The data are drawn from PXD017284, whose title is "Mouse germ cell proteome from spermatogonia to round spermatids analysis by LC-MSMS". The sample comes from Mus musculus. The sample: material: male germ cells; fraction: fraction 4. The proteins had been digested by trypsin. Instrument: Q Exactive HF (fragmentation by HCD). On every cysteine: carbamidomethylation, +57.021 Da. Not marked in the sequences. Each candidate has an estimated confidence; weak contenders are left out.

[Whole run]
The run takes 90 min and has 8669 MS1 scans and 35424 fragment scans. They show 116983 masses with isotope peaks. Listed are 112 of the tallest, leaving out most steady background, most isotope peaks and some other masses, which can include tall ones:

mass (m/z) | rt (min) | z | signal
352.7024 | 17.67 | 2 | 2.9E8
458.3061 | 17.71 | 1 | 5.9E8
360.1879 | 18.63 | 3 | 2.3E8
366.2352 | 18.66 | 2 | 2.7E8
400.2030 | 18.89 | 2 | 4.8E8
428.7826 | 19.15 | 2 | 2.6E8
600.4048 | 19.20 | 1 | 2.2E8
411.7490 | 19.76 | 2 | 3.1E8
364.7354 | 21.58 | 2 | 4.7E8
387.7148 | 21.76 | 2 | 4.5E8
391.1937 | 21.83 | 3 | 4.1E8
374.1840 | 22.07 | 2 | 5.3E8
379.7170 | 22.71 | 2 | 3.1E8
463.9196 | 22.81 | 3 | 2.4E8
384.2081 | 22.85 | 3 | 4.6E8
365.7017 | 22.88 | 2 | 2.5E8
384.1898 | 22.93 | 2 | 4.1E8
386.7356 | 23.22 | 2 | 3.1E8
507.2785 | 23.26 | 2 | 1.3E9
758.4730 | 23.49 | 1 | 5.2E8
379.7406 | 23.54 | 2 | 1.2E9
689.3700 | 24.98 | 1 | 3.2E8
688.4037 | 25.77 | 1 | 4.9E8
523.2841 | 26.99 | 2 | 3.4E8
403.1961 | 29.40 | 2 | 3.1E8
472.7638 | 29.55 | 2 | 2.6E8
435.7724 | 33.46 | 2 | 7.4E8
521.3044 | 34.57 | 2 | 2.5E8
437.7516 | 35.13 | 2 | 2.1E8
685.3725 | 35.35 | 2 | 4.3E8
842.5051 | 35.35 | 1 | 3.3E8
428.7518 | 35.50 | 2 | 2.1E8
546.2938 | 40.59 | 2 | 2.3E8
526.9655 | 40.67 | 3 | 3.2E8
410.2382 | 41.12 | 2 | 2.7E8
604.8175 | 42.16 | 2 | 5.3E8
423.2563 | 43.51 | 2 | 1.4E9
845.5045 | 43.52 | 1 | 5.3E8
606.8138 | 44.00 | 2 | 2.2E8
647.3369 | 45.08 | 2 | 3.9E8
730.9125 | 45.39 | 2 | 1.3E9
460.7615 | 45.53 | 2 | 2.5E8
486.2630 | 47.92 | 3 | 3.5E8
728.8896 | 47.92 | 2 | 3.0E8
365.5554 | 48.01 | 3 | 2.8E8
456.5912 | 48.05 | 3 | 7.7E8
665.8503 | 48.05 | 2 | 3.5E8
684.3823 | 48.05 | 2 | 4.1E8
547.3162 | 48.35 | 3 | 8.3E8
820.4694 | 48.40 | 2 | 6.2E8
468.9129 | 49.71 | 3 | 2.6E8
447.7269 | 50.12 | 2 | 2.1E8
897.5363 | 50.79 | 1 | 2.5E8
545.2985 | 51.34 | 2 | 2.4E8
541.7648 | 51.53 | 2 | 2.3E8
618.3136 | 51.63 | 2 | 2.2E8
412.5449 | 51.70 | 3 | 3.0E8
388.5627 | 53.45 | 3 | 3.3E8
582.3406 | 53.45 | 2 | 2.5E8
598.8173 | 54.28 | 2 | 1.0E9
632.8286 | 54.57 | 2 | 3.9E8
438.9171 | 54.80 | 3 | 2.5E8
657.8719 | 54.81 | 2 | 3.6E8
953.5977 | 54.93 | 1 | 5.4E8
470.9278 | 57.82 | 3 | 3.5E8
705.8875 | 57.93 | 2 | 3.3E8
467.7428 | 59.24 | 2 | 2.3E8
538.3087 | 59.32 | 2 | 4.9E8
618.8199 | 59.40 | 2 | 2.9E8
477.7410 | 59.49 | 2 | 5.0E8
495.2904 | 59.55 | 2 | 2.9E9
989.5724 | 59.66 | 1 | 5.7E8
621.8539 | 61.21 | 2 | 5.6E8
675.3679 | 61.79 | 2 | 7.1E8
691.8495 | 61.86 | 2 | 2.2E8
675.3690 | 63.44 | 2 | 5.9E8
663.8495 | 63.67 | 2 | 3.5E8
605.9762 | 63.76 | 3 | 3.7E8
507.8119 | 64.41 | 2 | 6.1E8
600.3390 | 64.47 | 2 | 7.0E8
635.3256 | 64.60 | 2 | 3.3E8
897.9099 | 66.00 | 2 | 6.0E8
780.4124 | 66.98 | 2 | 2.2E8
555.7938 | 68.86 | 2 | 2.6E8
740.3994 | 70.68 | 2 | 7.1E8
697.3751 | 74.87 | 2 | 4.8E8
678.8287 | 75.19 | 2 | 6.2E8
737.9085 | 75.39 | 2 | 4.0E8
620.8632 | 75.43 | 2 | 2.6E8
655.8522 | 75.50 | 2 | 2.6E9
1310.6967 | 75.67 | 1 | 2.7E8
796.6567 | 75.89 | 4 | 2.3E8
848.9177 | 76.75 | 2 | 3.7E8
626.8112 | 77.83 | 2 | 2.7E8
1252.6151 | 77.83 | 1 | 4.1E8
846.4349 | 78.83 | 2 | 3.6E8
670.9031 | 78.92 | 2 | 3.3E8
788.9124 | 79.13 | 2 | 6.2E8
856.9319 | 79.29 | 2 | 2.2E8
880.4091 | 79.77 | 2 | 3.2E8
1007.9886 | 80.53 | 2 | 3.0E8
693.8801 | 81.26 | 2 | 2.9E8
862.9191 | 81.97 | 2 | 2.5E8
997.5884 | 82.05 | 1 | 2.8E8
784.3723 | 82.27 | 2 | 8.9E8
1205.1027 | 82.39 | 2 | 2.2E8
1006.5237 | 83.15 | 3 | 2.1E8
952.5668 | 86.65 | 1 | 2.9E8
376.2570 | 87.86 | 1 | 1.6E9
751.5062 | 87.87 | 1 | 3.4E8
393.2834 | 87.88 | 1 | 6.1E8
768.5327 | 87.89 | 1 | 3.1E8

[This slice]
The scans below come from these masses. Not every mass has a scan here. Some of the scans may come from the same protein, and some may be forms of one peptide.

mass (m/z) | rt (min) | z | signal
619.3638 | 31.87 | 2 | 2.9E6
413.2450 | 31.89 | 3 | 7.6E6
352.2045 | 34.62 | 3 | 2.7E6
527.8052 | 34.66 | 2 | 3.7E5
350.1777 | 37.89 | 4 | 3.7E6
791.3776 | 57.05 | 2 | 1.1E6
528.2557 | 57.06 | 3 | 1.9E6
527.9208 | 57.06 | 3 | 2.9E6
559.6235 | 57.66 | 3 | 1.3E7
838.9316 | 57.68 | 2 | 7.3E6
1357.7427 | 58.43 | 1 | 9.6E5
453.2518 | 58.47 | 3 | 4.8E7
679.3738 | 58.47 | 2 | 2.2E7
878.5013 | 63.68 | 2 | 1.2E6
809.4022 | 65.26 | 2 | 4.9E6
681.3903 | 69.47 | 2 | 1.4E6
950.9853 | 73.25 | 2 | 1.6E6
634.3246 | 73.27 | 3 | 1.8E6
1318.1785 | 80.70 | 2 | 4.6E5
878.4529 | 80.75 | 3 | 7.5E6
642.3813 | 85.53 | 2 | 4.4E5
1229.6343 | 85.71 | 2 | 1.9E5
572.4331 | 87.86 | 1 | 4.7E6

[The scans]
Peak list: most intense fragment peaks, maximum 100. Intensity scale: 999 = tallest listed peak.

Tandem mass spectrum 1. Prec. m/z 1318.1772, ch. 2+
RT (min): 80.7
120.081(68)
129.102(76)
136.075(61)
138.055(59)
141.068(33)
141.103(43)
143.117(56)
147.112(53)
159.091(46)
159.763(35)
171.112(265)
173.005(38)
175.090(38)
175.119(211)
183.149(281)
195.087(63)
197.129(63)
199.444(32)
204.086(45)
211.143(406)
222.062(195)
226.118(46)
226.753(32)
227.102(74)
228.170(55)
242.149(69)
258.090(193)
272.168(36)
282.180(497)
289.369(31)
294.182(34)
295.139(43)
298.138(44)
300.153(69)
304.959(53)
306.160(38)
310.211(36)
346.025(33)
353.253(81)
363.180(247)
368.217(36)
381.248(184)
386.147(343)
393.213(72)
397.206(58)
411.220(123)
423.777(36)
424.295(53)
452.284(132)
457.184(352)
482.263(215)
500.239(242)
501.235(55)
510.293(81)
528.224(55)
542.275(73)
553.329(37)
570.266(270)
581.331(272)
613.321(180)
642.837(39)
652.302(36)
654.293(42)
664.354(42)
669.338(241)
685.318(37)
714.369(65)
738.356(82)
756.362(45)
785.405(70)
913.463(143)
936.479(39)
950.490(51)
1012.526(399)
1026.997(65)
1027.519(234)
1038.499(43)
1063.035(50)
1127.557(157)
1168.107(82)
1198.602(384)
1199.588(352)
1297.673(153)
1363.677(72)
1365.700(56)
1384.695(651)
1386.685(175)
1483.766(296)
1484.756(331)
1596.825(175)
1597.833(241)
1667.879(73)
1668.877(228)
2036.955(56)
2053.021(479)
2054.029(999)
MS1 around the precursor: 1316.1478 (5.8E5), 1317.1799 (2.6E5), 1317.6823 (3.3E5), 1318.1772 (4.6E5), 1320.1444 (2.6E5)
Proposed peptide: VAEPLAPCQ[Deamidated]ALVSVADVQATLHGMR isolated at M+1, probability 75%; VAEPLAPCQALVSVADVQATLHGMR isolated at M+2, probability 15%
The extra dalton could be deamidation or an isotope peak.
Source protein: Serine/threonine-protein phosphatase 6 regulatory subunit 1 (Ppp6r1, Q7TSI3)
Peak assignments (first sequence): {"y(19)": 2054.03, "y(13)": 1384.70, "PLA internal": 282.18, "PL internal": 211.14, "y(9)": 1012.53, "y(11)": 1198.60, "y(14)": 1483.77, "PL-CO internal": 183.15, "b(6)": 581.33, "b(2)": 171.11, "y(3)": 363.18, "y(4)": 500.24, "y(15) isotope": 1597.83, "y(19) 2+": 1027.52, "y(16) isotope": 1668.88, "y(1)": 175.12, "PC internal": 258.09, "y(5)": 613.32, "y(15)": 1596.83, "y(10)": 1127.56, "y(12)": 1297.67, "y(8)": 913.46, "AEPL internal": 411.22, "y(22) 2+": 1168.11, "b(5)": 510.29, "EP internal": 227.10, "y(16)": 1667.88, "y(7)": 785.41, "b(3)": 300.15, "y(6)": 714.37, "HG internal": 195.09, "b(4)": 397.21, "y(19)-NH3": 2036.96, "a(2)": 143.12, "y(20) 2+": 1063.04, "AEP internal": 298.14, "b(10)": 1038.50, "y(2)": 306.16, "a(6)": 553.33}

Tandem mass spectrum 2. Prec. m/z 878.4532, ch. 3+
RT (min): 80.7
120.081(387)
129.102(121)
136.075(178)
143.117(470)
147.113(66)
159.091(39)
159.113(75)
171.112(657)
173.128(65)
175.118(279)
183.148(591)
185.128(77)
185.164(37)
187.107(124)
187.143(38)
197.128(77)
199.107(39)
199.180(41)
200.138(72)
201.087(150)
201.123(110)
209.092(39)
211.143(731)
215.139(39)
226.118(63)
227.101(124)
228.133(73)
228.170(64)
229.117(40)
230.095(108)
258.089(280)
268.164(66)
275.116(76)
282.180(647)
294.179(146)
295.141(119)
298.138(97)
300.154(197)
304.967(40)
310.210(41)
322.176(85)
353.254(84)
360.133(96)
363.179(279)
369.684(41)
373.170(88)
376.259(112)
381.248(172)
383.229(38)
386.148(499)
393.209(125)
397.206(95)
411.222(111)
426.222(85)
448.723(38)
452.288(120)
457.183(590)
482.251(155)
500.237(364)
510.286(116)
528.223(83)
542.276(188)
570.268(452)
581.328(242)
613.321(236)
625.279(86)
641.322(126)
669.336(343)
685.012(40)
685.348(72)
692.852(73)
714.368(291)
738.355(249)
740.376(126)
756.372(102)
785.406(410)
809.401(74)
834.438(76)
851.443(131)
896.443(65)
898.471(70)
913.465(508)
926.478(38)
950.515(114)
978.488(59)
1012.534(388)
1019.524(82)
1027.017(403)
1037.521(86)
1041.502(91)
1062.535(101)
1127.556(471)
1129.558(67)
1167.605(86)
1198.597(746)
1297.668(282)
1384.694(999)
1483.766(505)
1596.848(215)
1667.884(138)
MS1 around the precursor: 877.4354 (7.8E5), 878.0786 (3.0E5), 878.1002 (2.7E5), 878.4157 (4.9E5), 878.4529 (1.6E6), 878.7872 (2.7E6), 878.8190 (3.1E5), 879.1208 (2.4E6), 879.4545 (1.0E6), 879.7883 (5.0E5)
Proposed peptide: VAEPLAPCQALVSVADVQATLHGMR, probability 99%
Source protein: Serine/threonine-protein phosphatase 6 regulatory subunit 1 (Ppp6r1, Q7TSI3)
Peak assignments: {"y(13)": 1384.69, "y(11)": 1198.60, "PL internal": 211.14, "b(2)": 171.11, "PLA internal": 282.18, "PL-CO internal": 183.15, "APCQ internal": 457.18, "y(8)": 913.47, "y(14)": 1483.77, "PCQ internal": 386.15, "y(10)": 1127.56, "a(2)": 143.12, "PCQAL internal": 570.27, "y(7)": 785.41, "y(19) 2+": 1027.02, "y(9)": 1012.53, "y(4)": 500.24, "PCQALV internal": 669.34, "y(6)": 714.37, "y(12)": 1297.67, "PC internal": 258.09, "y(3)": 363.18, "y(1)": 175.12, "b(6)": 581.33, "y(5)": 613.32, "y(15)": 1596.85, "b(3)": 300.15, "AE internal": 201.09, "y(16)": 1667.88, "y(7) 2+": 393.21, "VS internal": 187.11, "EP internal": 227.10, "b(5)": 510.29, "AEPL internal": 411.22, "PC-CO internal": 230.10, "y(20) 2+": 1062.54, "AEP internal": 298.14, "CQA internal": 360.13, "b(4)": 397.21, "SVAD internal": 373.17, "y(22) 2+": 1167.61, "LA internal": 185.13, "TL-H2O internal": 197.13, "y(16) 2+": 834.44, "VS-CO internal": 159.11, "y(13) 2+": 692.85, "VQ internal": 228.13, "VQ-CO internal": 200.14, "y(17) 2+": 898.47, "y(8)-NH3": 896.44, "y(18) 2+": 978.49, "EP-H2O internal": 209.09, "TL internal": 215.14, "EP-CO internal": 199.11, "TL-CO internal": 187.14, "y(8)-NH3 2+": 448.72}

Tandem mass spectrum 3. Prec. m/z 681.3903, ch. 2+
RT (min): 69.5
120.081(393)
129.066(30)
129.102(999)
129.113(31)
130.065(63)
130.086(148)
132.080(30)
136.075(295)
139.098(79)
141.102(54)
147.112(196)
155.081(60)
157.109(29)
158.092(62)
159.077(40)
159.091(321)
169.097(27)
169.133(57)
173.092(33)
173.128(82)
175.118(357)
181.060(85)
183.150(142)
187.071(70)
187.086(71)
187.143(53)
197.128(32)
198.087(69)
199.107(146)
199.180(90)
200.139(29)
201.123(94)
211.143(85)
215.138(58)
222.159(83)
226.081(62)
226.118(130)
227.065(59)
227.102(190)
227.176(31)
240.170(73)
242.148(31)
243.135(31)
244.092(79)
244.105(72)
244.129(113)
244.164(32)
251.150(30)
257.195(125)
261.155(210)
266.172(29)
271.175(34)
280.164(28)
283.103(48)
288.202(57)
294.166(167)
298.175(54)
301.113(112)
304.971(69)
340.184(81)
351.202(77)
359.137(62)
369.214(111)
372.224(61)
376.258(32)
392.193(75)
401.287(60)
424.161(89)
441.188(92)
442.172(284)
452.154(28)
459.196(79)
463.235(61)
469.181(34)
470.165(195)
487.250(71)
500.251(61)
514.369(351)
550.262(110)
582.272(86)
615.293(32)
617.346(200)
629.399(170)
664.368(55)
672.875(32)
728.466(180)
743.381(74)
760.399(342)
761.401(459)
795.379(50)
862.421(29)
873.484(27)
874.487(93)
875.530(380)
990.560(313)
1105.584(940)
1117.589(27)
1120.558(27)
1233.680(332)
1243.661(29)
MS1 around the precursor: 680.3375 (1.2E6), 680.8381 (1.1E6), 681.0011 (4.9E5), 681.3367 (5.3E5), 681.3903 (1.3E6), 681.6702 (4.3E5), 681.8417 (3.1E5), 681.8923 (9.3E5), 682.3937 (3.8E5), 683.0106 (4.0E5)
Proposed peptide: KKDDFVDLLLR, probability 99%
Source protein: Serine/threonine-protein phosphatase 6 regulatory subunit 1 (Ppp6r1, Q7TSI3)
Peak assignments: {"y(9)": 1105.58, "immonium F": 120.08, "y(7)": 875.53, "y(1)": 175.12, "y(4)": 514.37, "y(10)": 1233.68, "y(8)": 990.56, "y(10) 2+": 617.35, "y(6)": 728.47, "y(5)": 629.40, "b(2)": 257.20, "b(2)-NH3": 240.17, "b(4)": 487.25, "y(1)-NH3": 158.09, "b(3)": 372.22, "y(3)": 401.29, "y(2)": 288.20, "y(2)-NH3": 271.18, "precursor-NH3 2+": 672.88, "immonium R": 129.11, "y(1)-H2O": 157.11}

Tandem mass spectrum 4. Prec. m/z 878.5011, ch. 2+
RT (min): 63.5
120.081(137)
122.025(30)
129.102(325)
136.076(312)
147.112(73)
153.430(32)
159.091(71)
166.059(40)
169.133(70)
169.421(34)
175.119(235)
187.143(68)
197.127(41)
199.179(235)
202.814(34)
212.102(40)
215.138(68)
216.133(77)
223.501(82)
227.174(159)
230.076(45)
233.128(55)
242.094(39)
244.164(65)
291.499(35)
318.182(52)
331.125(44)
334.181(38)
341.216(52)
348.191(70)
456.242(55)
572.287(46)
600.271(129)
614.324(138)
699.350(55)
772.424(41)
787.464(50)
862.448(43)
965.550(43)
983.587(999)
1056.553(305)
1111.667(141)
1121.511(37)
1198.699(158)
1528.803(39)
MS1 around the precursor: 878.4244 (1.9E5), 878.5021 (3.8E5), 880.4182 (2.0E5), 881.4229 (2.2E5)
Proposed peptide: LLNDTSKPVGLLLSER isolated at M+1, probability 99%
Source protein: BRCA2 and CDKN1A-interacting protein (Bccip, Q9CWI3)
Peak assignments: {"y(9)": 983.59, "a(2)": 199.18, "y(1)": 175.12, "b(2)": 227.17, "y(11)": 1198.70, "y(10)": 1111.67, "SK internal": 216.13, "PV-CO internal": 169.13, "b(4)": 456.24, "b(3)": 341.22, "y(7)": 787.46, "ND internal": 230.08, "NDT internal": 331.13, "b(7)": 772.42, "PV internal": 197.13, "y(14)": 1528.80}

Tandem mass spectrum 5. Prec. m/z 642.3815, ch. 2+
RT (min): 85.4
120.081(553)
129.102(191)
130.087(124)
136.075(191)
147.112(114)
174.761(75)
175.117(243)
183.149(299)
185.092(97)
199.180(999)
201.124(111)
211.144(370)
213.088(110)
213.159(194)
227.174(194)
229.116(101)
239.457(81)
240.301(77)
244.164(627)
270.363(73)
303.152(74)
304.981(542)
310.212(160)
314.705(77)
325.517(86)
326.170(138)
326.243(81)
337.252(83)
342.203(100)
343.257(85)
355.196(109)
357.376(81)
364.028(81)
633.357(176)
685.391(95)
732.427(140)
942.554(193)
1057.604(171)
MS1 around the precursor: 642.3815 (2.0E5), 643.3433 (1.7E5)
Proposed peptide: LLDPLVLFEPK, probability 99%
Source protein: BLOC-2 complex member HPS5 (Hps5, P59438)
Peak assignments: {"a(2)": 199.18, "y(2)": 244.16, "immonium F": 120.08, "PL internal": 211.14, "PL-CO internal": 183.15, "b(2)": 227.17, "LV internal": 213.16, "y(8)": 942.55, "y(1)-H2O": 129.10, "y(5)": 633.36, "PLV internal": 310.21, "y(6)": 732.43, "LDP internal": 326.17, "y(1)-NH3": 130.09, "y(1)": 147.11, "LD-CO internal": 201.12, "DP internal": 213.09, "y(3)-H2O": 355.20, "LD internal": 229.12, "b(3)": 342.20, "DP-CO internal": 185.09, "LVL internal": 326.24}

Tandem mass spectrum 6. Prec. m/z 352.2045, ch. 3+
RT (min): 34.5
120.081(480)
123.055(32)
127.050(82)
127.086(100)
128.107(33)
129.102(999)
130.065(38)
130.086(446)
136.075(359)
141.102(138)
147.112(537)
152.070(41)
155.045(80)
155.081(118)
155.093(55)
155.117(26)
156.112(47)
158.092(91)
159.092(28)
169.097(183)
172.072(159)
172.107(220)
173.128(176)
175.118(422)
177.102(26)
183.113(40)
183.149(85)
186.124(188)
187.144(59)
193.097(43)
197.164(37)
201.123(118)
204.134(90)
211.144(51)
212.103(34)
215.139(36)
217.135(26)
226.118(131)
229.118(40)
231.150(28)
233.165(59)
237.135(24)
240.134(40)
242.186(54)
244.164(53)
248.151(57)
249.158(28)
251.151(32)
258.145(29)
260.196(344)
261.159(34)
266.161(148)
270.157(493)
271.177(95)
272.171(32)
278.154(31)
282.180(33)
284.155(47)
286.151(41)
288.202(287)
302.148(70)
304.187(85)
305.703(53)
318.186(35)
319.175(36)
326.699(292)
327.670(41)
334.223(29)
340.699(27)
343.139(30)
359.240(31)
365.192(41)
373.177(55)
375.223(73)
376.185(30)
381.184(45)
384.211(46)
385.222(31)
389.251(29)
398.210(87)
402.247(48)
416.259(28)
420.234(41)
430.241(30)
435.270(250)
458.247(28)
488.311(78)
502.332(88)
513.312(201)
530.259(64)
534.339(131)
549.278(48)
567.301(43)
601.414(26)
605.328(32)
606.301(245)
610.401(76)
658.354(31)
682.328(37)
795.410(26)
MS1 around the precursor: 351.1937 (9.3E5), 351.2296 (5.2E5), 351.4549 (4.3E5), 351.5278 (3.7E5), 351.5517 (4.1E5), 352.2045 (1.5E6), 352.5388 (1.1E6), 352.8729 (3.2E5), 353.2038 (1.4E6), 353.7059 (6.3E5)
Proposed peptide: HKPGFLDLK, probability 99%
Source protein: Talin-2 (Tln2, Q71LX4)
Peak assignments: {"y(1)-H2O": 129.10, "y(1)": 147.11, "immonium F": 120.08, "y(1)-NH3": 130.09, "y(2)": 260.20, "b(2)": 266.16, "b(7) 2+": 398.21, "y(4)": 488.31, "y(3)": 375.22, "PGF internal": 302.15, "PGFLD internal": 530.26, "b(2)-H2O": 248.15, "y(2)-H2O": 242.19, "b(5) 2+": 284.16, "b(5)": 567.30, "b(4)": 420.23, "FLD internal": 376.19, "KPGF internal": 430.24, "b(6) 2+": 340.70, "b(7)": 795.41}

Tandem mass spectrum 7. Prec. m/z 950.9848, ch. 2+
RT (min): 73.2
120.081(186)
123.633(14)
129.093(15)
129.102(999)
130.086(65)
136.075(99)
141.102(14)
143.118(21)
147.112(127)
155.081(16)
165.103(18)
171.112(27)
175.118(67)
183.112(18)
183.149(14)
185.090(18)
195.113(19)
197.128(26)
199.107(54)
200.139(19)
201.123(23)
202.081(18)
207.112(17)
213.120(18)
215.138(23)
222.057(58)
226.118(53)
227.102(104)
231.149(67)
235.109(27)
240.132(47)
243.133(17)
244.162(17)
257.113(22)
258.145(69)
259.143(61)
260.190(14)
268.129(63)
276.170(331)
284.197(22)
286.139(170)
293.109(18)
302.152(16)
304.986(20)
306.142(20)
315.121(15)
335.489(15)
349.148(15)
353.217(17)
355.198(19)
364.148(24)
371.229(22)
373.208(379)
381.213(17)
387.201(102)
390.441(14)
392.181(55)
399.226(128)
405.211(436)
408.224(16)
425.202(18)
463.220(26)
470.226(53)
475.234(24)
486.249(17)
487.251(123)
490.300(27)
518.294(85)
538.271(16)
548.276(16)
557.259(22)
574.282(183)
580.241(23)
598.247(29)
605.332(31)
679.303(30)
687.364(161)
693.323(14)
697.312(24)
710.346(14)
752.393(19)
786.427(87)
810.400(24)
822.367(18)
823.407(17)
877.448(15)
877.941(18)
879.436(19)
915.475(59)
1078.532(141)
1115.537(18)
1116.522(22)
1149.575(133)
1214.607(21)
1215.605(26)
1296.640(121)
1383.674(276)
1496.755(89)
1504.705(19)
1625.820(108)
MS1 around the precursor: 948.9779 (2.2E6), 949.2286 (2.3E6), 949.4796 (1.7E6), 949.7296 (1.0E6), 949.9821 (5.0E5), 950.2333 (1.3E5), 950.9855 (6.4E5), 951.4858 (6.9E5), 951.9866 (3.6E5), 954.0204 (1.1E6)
Proposed peptide: FKEISFAYEVLSNPEK, probability 99%
Source protein: DnaJ homolog subfamily A member 2 (Dnaja2, Q9QYJ0)
Peak assignments: {"y(1)-H2O": 129.10, "b(3)": 405.21, "y(3)": 373.21, "b(2)": 276.17, "y(12)": 1383.67, "immonium F": 120.08, "y(5)": 574.28, "y(6)": 687.36, "y(9)": 1078.53, "y(10)": 1149.58, "y(1)": 147.11, "y(4)": 487.25, "y(11)": 1296.64, "b(14)": 1625.82, "PE internal": 227.10, "b(3)-H2O": 387.20, "immonium Y": 136.08, "y(13)": 1496.76, "y(7)": 786.43, "b(4)": 518.29, "y(2)-H2O": 258.15, "y(1)-NH3": 130.09, "b(2)-NH3": 259.14, "y(8)": 915.48, "YEV internal": 392.18, "PE-CO internal": 199.11, "y(4)-NH3": 470.23, "b(5)": 605.33, "a(4)": 490.30, "SF internal": 235.11, "AYEV internal": 463.22, "b(10) isotope": 1215.61, "AYE internal": 364.15, "EI-CO internal": 215.14, "IS internal": 201.12, "y(5)-NH3": 557.26, "KEI internal": 371.23, "b(10)": 1214.61, "SFA internal": 306.14, "y(3)-H2O": 355.20, "b(6)": 752.39, "SN internal": 202.08, "IS-H2O internal": 183.11, "b(9)": 1115.54, "b(15) 2+": 877.94, "KEI-H2O internal": 353.22, "EI internal": 243.13, "SF-CO internal": 207.11, "y(15) 2+": 877.45}

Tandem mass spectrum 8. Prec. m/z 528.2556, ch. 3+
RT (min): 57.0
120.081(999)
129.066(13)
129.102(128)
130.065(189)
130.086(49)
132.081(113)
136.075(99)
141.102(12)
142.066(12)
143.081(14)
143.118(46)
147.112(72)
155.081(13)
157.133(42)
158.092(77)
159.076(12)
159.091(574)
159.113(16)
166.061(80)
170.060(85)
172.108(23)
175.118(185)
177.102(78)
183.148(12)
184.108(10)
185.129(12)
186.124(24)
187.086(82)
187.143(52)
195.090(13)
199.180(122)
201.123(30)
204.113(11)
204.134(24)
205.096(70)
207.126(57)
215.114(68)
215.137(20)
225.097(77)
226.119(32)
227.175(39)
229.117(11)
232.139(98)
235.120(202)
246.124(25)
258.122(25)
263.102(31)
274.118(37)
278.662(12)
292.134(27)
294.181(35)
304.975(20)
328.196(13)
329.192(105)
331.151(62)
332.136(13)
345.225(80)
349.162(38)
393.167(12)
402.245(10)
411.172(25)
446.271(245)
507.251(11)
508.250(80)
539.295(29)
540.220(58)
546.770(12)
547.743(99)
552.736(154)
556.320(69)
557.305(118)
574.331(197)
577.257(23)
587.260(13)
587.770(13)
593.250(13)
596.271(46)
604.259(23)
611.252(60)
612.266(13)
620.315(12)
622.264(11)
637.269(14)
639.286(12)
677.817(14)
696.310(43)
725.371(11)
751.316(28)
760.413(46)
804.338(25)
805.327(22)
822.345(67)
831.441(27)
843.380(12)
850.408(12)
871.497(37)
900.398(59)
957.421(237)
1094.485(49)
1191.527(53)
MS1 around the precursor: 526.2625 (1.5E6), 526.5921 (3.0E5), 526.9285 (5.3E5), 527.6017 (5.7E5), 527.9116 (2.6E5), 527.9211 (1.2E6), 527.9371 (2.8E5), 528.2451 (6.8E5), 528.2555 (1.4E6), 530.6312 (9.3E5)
Proposed peptide: NPHSWEAWQTLGR isolated at M+1, probability 99%
Source protein: Tetratricopeptide repeat protein 33 (Ttc33, Q9D6K7)
Peak assignments: {"immonium W": 159.09, "y(4)": 446.27, "y(5)": 574.33, "y(1)": 175.12, "y(5)-NH3": 557.31, "y(2)": 232.14, "y(3)": 345.23, "y(1)-NH3": 158.09, "y(5)-H2O": 556.32, "y(2)-NH3": 215.11, "b(7)": 822.35, "b(3)-H2O": 331.15, "HSWE internal": 540.22, "y(6)": 760.41, "b(3)": 349.16, "b(6)": 751.32, "y(7)": 831.44, "b(7)-H2O": 804.34, "b(5)-H2O": 604.26, "b(7)-NH3": 805.33, "PHSWE internal": 637.27, "y(3)-NH3": 328.20, "b(3)-NH3": 332.14, "y(5)-H2O 2+": 278.66, "b(5)": 622.26, "a(2)": 184.11}

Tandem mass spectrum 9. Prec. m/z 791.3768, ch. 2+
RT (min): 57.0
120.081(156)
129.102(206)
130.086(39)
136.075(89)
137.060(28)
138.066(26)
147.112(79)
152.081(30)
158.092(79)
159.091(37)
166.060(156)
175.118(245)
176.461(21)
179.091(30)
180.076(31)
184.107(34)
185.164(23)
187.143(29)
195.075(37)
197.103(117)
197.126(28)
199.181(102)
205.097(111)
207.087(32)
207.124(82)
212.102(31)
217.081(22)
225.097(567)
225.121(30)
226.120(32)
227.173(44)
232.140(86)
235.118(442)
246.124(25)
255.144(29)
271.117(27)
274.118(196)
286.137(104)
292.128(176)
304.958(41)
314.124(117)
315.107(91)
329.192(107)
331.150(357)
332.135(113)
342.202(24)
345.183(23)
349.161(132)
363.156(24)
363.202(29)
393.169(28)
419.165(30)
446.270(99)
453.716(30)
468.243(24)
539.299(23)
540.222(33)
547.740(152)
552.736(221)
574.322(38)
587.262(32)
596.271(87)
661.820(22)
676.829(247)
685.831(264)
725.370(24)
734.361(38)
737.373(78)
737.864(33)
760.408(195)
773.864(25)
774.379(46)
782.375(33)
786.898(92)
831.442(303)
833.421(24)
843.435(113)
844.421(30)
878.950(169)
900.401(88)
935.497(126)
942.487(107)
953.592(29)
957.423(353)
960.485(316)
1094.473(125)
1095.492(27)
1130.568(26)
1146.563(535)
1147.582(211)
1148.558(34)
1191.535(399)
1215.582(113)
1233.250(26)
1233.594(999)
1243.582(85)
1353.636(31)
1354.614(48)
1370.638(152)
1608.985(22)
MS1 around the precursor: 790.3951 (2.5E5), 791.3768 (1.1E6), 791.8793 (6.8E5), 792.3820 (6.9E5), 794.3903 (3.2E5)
Proposed peptide: NPHSWEAWQTLGR, probability 99%
Source protein: Tetratricopeptide repeat protein 33 (Ttc33, Q9D6K7)
Peak assignments: {"y(10)": 1233.59, "HS internal": 225.10, "y(9)": 1146.56, "PH internal": 235.12, "b(3)-H2O": 331.15, "y(8)": 960.49, "y(7)": 831.44, "y(11) 2+": 685.83, "y(11)-H2O 2+": 676.83, "y(1)": 175.12, "SW internal": 274.12, "y(6)": 760.41, "b(3)": 349.16, "HS-CO internal": 197.10, "y(10)-H2O": 1215.58, "b(3)-NH3": 332.14, "y(4)": 446.27, "y(2)": 232.14, "PH-CO internal": 207.12, "y(1)-NH3": 158.09, "y(12) 2+": 734.36, "y(5)": 574.32, "b(2)-NH3": 195.08, "immonium W": 159.09, "a(2)": 184.11, "HSWE internal": 540.22, "precursor-H2O 2+": 782.38, "HS-H2O internal": 207.09, "b(2)": 212.10, "y(11)-NH3": 1353.64, "b(4)-NH3": 419.17, "SW-CO internal": 246.12}

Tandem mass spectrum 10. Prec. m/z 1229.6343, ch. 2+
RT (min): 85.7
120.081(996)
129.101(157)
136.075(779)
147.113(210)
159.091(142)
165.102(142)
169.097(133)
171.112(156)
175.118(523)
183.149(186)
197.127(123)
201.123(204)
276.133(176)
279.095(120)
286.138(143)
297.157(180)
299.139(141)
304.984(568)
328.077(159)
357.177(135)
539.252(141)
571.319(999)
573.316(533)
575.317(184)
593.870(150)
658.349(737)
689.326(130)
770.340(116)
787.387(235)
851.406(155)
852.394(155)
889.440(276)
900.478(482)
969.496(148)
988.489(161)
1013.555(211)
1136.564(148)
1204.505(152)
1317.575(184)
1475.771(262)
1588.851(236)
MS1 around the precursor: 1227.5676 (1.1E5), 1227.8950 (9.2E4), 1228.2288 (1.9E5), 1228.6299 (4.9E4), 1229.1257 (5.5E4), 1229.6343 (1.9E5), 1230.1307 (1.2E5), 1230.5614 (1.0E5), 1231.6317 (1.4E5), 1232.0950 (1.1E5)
Proposed peptide: GLDYYTGVIYEAVLLESPAQAGK isolated at M+1, probability 90%
Source protein: Histidine--tRNA ligase, mitochondrial (Hars2, Q99KK9)
Peak assignments: {"y(6)": 571.32, "immonium Y": 136.08, "y(7)": 658.35, "y(9)": 900.48, "y(14)": 1475.77, "y(15)": 1588.85, "y(8)": 787.39, "y(10)": 1013.56, "y(1)": 147.11, "PAQ internal": 297.16, "y(1)-H2O": 129.10, "b(2)": 171.11, "b(3)": 286.14, "PA internal": 169.10, "DY internal": 279.10, "b(7)": 770.34}

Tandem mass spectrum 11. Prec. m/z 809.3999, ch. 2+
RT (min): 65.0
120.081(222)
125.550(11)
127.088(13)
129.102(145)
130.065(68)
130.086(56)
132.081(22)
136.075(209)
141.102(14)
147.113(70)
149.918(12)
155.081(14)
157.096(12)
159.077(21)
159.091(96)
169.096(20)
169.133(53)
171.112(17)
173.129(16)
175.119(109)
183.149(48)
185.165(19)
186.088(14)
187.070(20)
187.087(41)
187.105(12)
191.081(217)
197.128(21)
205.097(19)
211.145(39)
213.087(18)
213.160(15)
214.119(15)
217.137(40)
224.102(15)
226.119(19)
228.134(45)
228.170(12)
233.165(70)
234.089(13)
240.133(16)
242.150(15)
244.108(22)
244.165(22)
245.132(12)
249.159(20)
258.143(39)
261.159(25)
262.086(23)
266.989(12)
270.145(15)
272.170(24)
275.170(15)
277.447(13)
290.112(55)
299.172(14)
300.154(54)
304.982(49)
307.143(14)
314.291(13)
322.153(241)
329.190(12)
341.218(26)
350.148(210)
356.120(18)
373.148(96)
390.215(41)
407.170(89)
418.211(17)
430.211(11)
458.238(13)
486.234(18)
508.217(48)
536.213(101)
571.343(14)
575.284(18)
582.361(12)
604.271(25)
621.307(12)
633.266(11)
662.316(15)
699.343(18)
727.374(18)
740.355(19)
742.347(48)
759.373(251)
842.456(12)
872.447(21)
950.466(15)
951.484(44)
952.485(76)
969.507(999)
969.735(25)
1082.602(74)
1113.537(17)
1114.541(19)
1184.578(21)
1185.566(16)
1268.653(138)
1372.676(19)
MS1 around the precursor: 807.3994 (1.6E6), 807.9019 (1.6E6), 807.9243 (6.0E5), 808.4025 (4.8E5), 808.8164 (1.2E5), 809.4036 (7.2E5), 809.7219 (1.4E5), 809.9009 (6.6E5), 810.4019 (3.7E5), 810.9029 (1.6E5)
Proposed peptide: YWGEIPIPSGQTNR, probability 99%
Source protein: STAGA complex 65 subunit gamma (Supt7l, Q9CZV5)
Peak assignments: {"y(9)": 969.51, "y(7)": 759.37, "a(2)": 322.15, "b(2)": 350.15, "immonium Y": 136.08, "y(12)": 1268.65, "y(1)": 175.12, "b(4)": 536.21, "WGE internal": 373.15, "immonium W": 159.09, "b(3)": 407.17, "y(9)-NH3": 952.49, "y(10)": 1082.60, "GEI internal": 300.15, "y(7)-NH3": 742.35, "a(4)": 508.22, "IP-CO internal": 183.15, "y(9)-H2O": 951.48, "IP internal": 211.15, "WG internal": 244.11, "y(8)": 872.45, "GE-CO internal": 159.08, "GE internal": 187.07, "y(5)": 575.28, "WGEI internal": 486.23, "y(6)": 662.32, "GQ internal": 186.09}

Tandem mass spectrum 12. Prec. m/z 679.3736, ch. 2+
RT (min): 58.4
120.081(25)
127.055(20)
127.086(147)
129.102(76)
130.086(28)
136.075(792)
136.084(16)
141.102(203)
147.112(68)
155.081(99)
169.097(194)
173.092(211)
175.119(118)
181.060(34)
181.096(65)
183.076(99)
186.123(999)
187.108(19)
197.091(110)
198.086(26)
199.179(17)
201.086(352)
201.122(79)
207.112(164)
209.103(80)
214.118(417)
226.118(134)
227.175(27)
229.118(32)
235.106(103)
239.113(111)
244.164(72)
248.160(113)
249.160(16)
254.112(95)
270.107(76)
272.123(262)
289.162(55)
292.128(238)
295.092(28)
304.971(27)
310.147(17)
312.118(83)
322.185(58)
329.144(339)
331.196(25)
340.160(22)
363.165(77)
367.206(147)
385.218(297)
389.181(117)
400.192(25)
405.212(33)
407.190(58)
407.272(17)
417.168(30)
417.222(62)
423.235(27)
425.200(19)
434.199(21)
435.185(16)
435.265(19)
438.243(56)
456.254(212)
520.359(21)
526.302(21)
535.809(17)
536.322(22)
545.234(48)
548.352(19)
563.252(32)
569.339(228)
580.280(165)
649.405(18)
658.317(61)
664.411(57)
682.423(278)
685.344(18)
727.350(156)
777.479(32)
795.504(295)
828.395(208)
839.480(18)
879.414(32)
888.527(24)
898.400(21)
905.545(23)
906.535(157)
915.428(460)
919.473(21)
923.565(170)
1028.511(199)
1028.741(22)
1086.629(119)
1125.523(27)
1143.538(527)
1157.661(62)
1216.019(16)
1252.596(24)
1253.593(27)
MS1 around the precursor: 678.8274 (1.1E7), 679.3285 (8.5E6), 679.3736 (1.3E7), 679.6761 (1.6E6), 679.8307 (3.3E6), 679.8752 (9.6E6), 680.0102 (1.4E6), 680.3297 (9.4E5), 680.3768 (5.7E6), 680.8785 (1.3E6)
Proposed peptide: EAAYQLLLAHTK, probability 99%
Source protein: Testis expressed 13B (Tex13b, Q99MW5)
Peak assignments: {"immonium Y": 136.08, "b(2)": 201.09, "y(3)": 385.22, "y(7)": 795.50, "y(6)": 682.42, "b(3)": 272.12, "y(5)": 569.34, "y(4)": 456.25, "a(2)": 173.09, "y(8)": 923.57, "y(8)-NH3": 906.54, "y(3)-H2O": 367.21, "y(9)": 1086.63, "y(2)": 248.16, "b(2)-H2O": 183.08, "b(3)-H2O": 254.11, "AYQ internal": 363.17, "y(1)-H2O": 129.10, "y(1)": 147.11, "y(10)": 1157.66, "b(6)-H2O": 658.32, "LAH internal": 322.19, "a(4)": 407.19, "y(6)-H2O": 664.41, "y(4)-H2O": 438.24, "b(5)-H2O": 545.23, "YQL internal": 405.21, "y(1)-NH3": 130.09, "LAHT internal": 423.24, "AAYQ internal": 434.20, "AHT internal": 310.15, "b(4)": 435.19}

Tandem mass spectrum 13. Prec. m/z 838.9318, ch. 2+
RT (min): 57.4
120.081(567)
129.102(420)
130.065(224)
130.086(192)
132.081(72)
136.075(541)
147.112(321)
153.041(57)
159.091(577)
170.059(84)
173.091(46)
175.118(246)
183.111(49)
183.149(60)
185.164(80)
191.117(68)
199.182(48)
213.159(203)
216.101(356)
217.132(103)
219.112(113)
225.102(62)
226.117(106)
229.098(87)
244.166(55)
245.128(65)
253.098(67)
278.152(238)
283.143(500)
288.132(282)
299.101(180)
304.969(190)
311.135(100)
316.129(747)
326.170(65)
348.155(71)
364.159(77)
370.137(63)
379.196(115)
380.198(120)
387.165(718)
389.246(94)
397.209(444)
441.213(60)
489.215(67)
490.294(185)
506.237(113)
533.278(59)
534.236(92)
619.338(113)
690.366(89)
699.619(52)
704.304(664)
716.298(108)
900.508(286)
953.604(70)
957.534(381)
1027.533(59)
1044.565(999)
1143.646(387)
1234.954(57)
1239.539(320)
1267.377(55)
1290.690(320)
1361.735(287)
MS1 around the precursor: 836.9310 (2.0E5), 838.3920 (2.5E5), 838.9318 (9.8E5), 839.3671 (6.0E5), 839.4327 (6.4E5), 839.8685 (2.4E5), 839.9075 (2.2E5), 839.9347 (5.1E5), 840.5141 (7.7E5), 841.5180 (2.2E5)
Proposed peptide: WEAFVSGPLAETNKK, probability 99%
Source protein: Serine/threonine-protein phosphatase 6 regulatory subunit 1 (Ppp6r1, Q7TSI3)
Peak assignments: {"y(10)": 1044.57, "b(2)": 316.13, "b(3)": 387.17, "immonium W": 159.09, "immonium F": 120.08, "y(1)-H2O": 129.10, "y(11)": 1143.65, "y(9)": 957.53, "y(1)": 147.11, "y(12)": 1290.69, "y(13)": 1361.74, "y(8)": 900.51, "a(2)": 288.13, "y(1)-NH3": 130.09, "y(4)": 490.29, "a(4)": 506.24, "AF internal": 219.11, "y(5)": 619.34, "y(3)": 389.25, "b(4)": 534.24, "y(6)": 690.37, "EAF internal": 348.16, "AF-CO internal": 191.12, "y(10)-NH3": 1027.53}

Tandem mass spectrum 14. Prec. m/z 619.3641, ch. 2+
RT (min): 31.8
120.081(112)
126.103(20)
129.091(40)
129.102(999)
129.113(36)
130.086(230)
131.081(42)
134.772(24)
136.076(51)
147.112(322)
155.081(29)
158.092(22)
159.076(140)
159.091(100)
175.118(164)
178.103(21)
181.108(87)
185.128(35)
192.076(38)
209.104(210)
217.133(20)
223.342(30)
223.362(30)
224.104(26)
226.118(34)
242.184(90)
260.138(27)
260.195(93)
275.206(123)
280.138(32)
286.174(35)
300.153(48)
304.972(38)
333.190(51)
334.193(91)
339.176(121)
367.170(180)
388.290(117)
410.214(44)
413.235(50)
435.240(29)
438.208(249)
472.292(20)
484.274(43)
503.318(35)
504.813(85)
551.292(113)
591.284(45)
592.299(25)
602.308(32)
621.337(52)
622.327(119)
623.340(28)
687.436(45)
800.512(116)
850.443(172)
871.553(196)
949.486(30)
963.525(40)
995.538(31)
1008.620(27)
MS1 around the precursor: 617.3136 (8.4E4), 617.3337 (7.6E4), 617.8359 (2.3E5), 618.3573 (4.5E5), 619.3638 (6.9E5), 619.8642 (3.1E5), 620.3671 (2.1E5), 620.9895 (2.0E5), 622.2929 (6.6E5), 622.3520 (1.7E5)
Proposed peptide: SAAHALALDLKK, probability 99%
Source protein: Testis expressed 13B (Tex13b, Q99MW5)
Peak assignments: {"y(1)-H2O": 129.10, "y(1)": 147.11, "b(5)": 438.21, "y(1)-NH3": 130.09, "AH internal": 209.10, "y(8)": 871.55, "b(4)": 367.17, "b(9)": 850.44, "b(2)": 159.08, "y(2)": 275.21, "a(4)": 339.18, "b(7)": 622.33, "y(3)": 388.29, "y(7)": 800.51, "b(6)": 551.29, "LK internal": 242.18, "AH-CO internal": 181.11, "y(9) 2+": 504.81, "LALD internal": 413.24, "ALD internal": 300.15, "y(6)": 687.44, "a(5)": 410.21, "a(2)": 131.08, "b(10)": 963.53, "AL internal": 185.13, "y(4)": 503.32, "AAH internal": 280.14, "y(9)": 1008.62}

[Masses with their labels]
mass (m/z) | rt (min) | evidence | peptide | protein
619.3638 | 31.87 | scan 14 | SAAHALALDLKK | Tex13b
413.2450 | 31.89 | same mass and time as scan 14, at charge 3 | SAAHALALDLKK | Tex13b
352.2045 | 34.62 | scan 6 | HKPGFLDLK | Tln2
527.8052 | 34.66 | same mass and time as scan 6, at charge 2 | HKPGFLDLK | Tln2
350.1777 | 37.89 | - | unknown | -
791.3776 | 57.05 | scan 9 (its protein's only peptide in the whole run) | NPHSWEAWQTLGR | Ttc33 (rests on one peptide)
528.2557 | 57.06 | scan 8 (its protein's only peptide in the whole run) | NPHSWEAWQTLGR isolated at M+1 | Ttc33 (rests on one peptide)
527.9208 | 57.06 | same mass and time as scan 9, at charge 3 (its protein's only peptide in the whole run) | NPHSWEAWQTLGR | Ttc33 (rests on one peptide)
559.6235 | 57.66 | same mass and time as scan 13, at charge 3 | WEAFVSGPLAETNKK | Ppp6r1
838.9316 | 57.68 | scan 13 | WEAFVSGPLAETNKK | Ppp6r1
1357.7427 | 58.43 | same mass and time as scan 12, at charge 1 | EAAYQLLLAHTK | Tex13b
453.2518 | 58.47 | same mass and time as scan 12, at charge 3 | EAAYQLLLAHTK | Tex13b
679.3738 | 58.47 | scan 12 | EAAYQLLLAHTK | Tex13b
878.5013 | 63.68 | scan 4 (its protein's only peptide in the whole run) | LLNDTSKPVGLLLSER isolated at M+1 | Bccip (rests on one peptide)
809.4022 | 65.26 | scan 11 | YWGEIPIPSGQTNR | Supt7l
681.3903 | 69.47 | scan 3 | KKDDFVDLLLR | Ppp6r1
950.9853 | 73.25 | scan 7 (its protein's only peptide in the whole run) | FKEISFAYEVLSNPEK | Dnaja2 (rests on one peptide)
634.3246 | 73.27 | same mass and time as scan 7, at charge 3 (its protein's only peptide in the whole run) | FKEISFAYEVLSNPEK | Dnaja2 (rests on one peptide)
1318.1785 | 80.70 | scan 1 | VAEPLAPCQ[Deamidated]ALVSVADVQATLHGMR isolated at M+1 (uncertain) | Ppp6r1
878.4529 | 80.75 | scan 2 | VAEPLAPCQALVSVADVQATLHGMR | Ppp6r1
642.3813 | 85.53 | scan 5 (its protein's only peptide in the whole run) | LLDPLVLFEPK | Hps5 (rests on one peptide)
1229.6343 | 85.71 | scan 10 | GLDYYTGVIYEAVLLESPAQAGK isolated at M+1 | Hars2
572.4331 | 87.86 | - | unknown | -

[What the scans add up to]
- Scans 1, 2, 3 and 13: 3 peptides of Serine/threonine-protein phosphatase 6 regulatory subunit 1 (Ppp6r1, Q7TSI3). These scans cover residues 145-155, 502-516 and 768-792 of its 856 residues.
- Scans 12 and 14: 2 peptides of Testis expressed 13B (Tex13b, Q99MW5). These scans cover residues 100-111 and 122-133 of its 186 residues.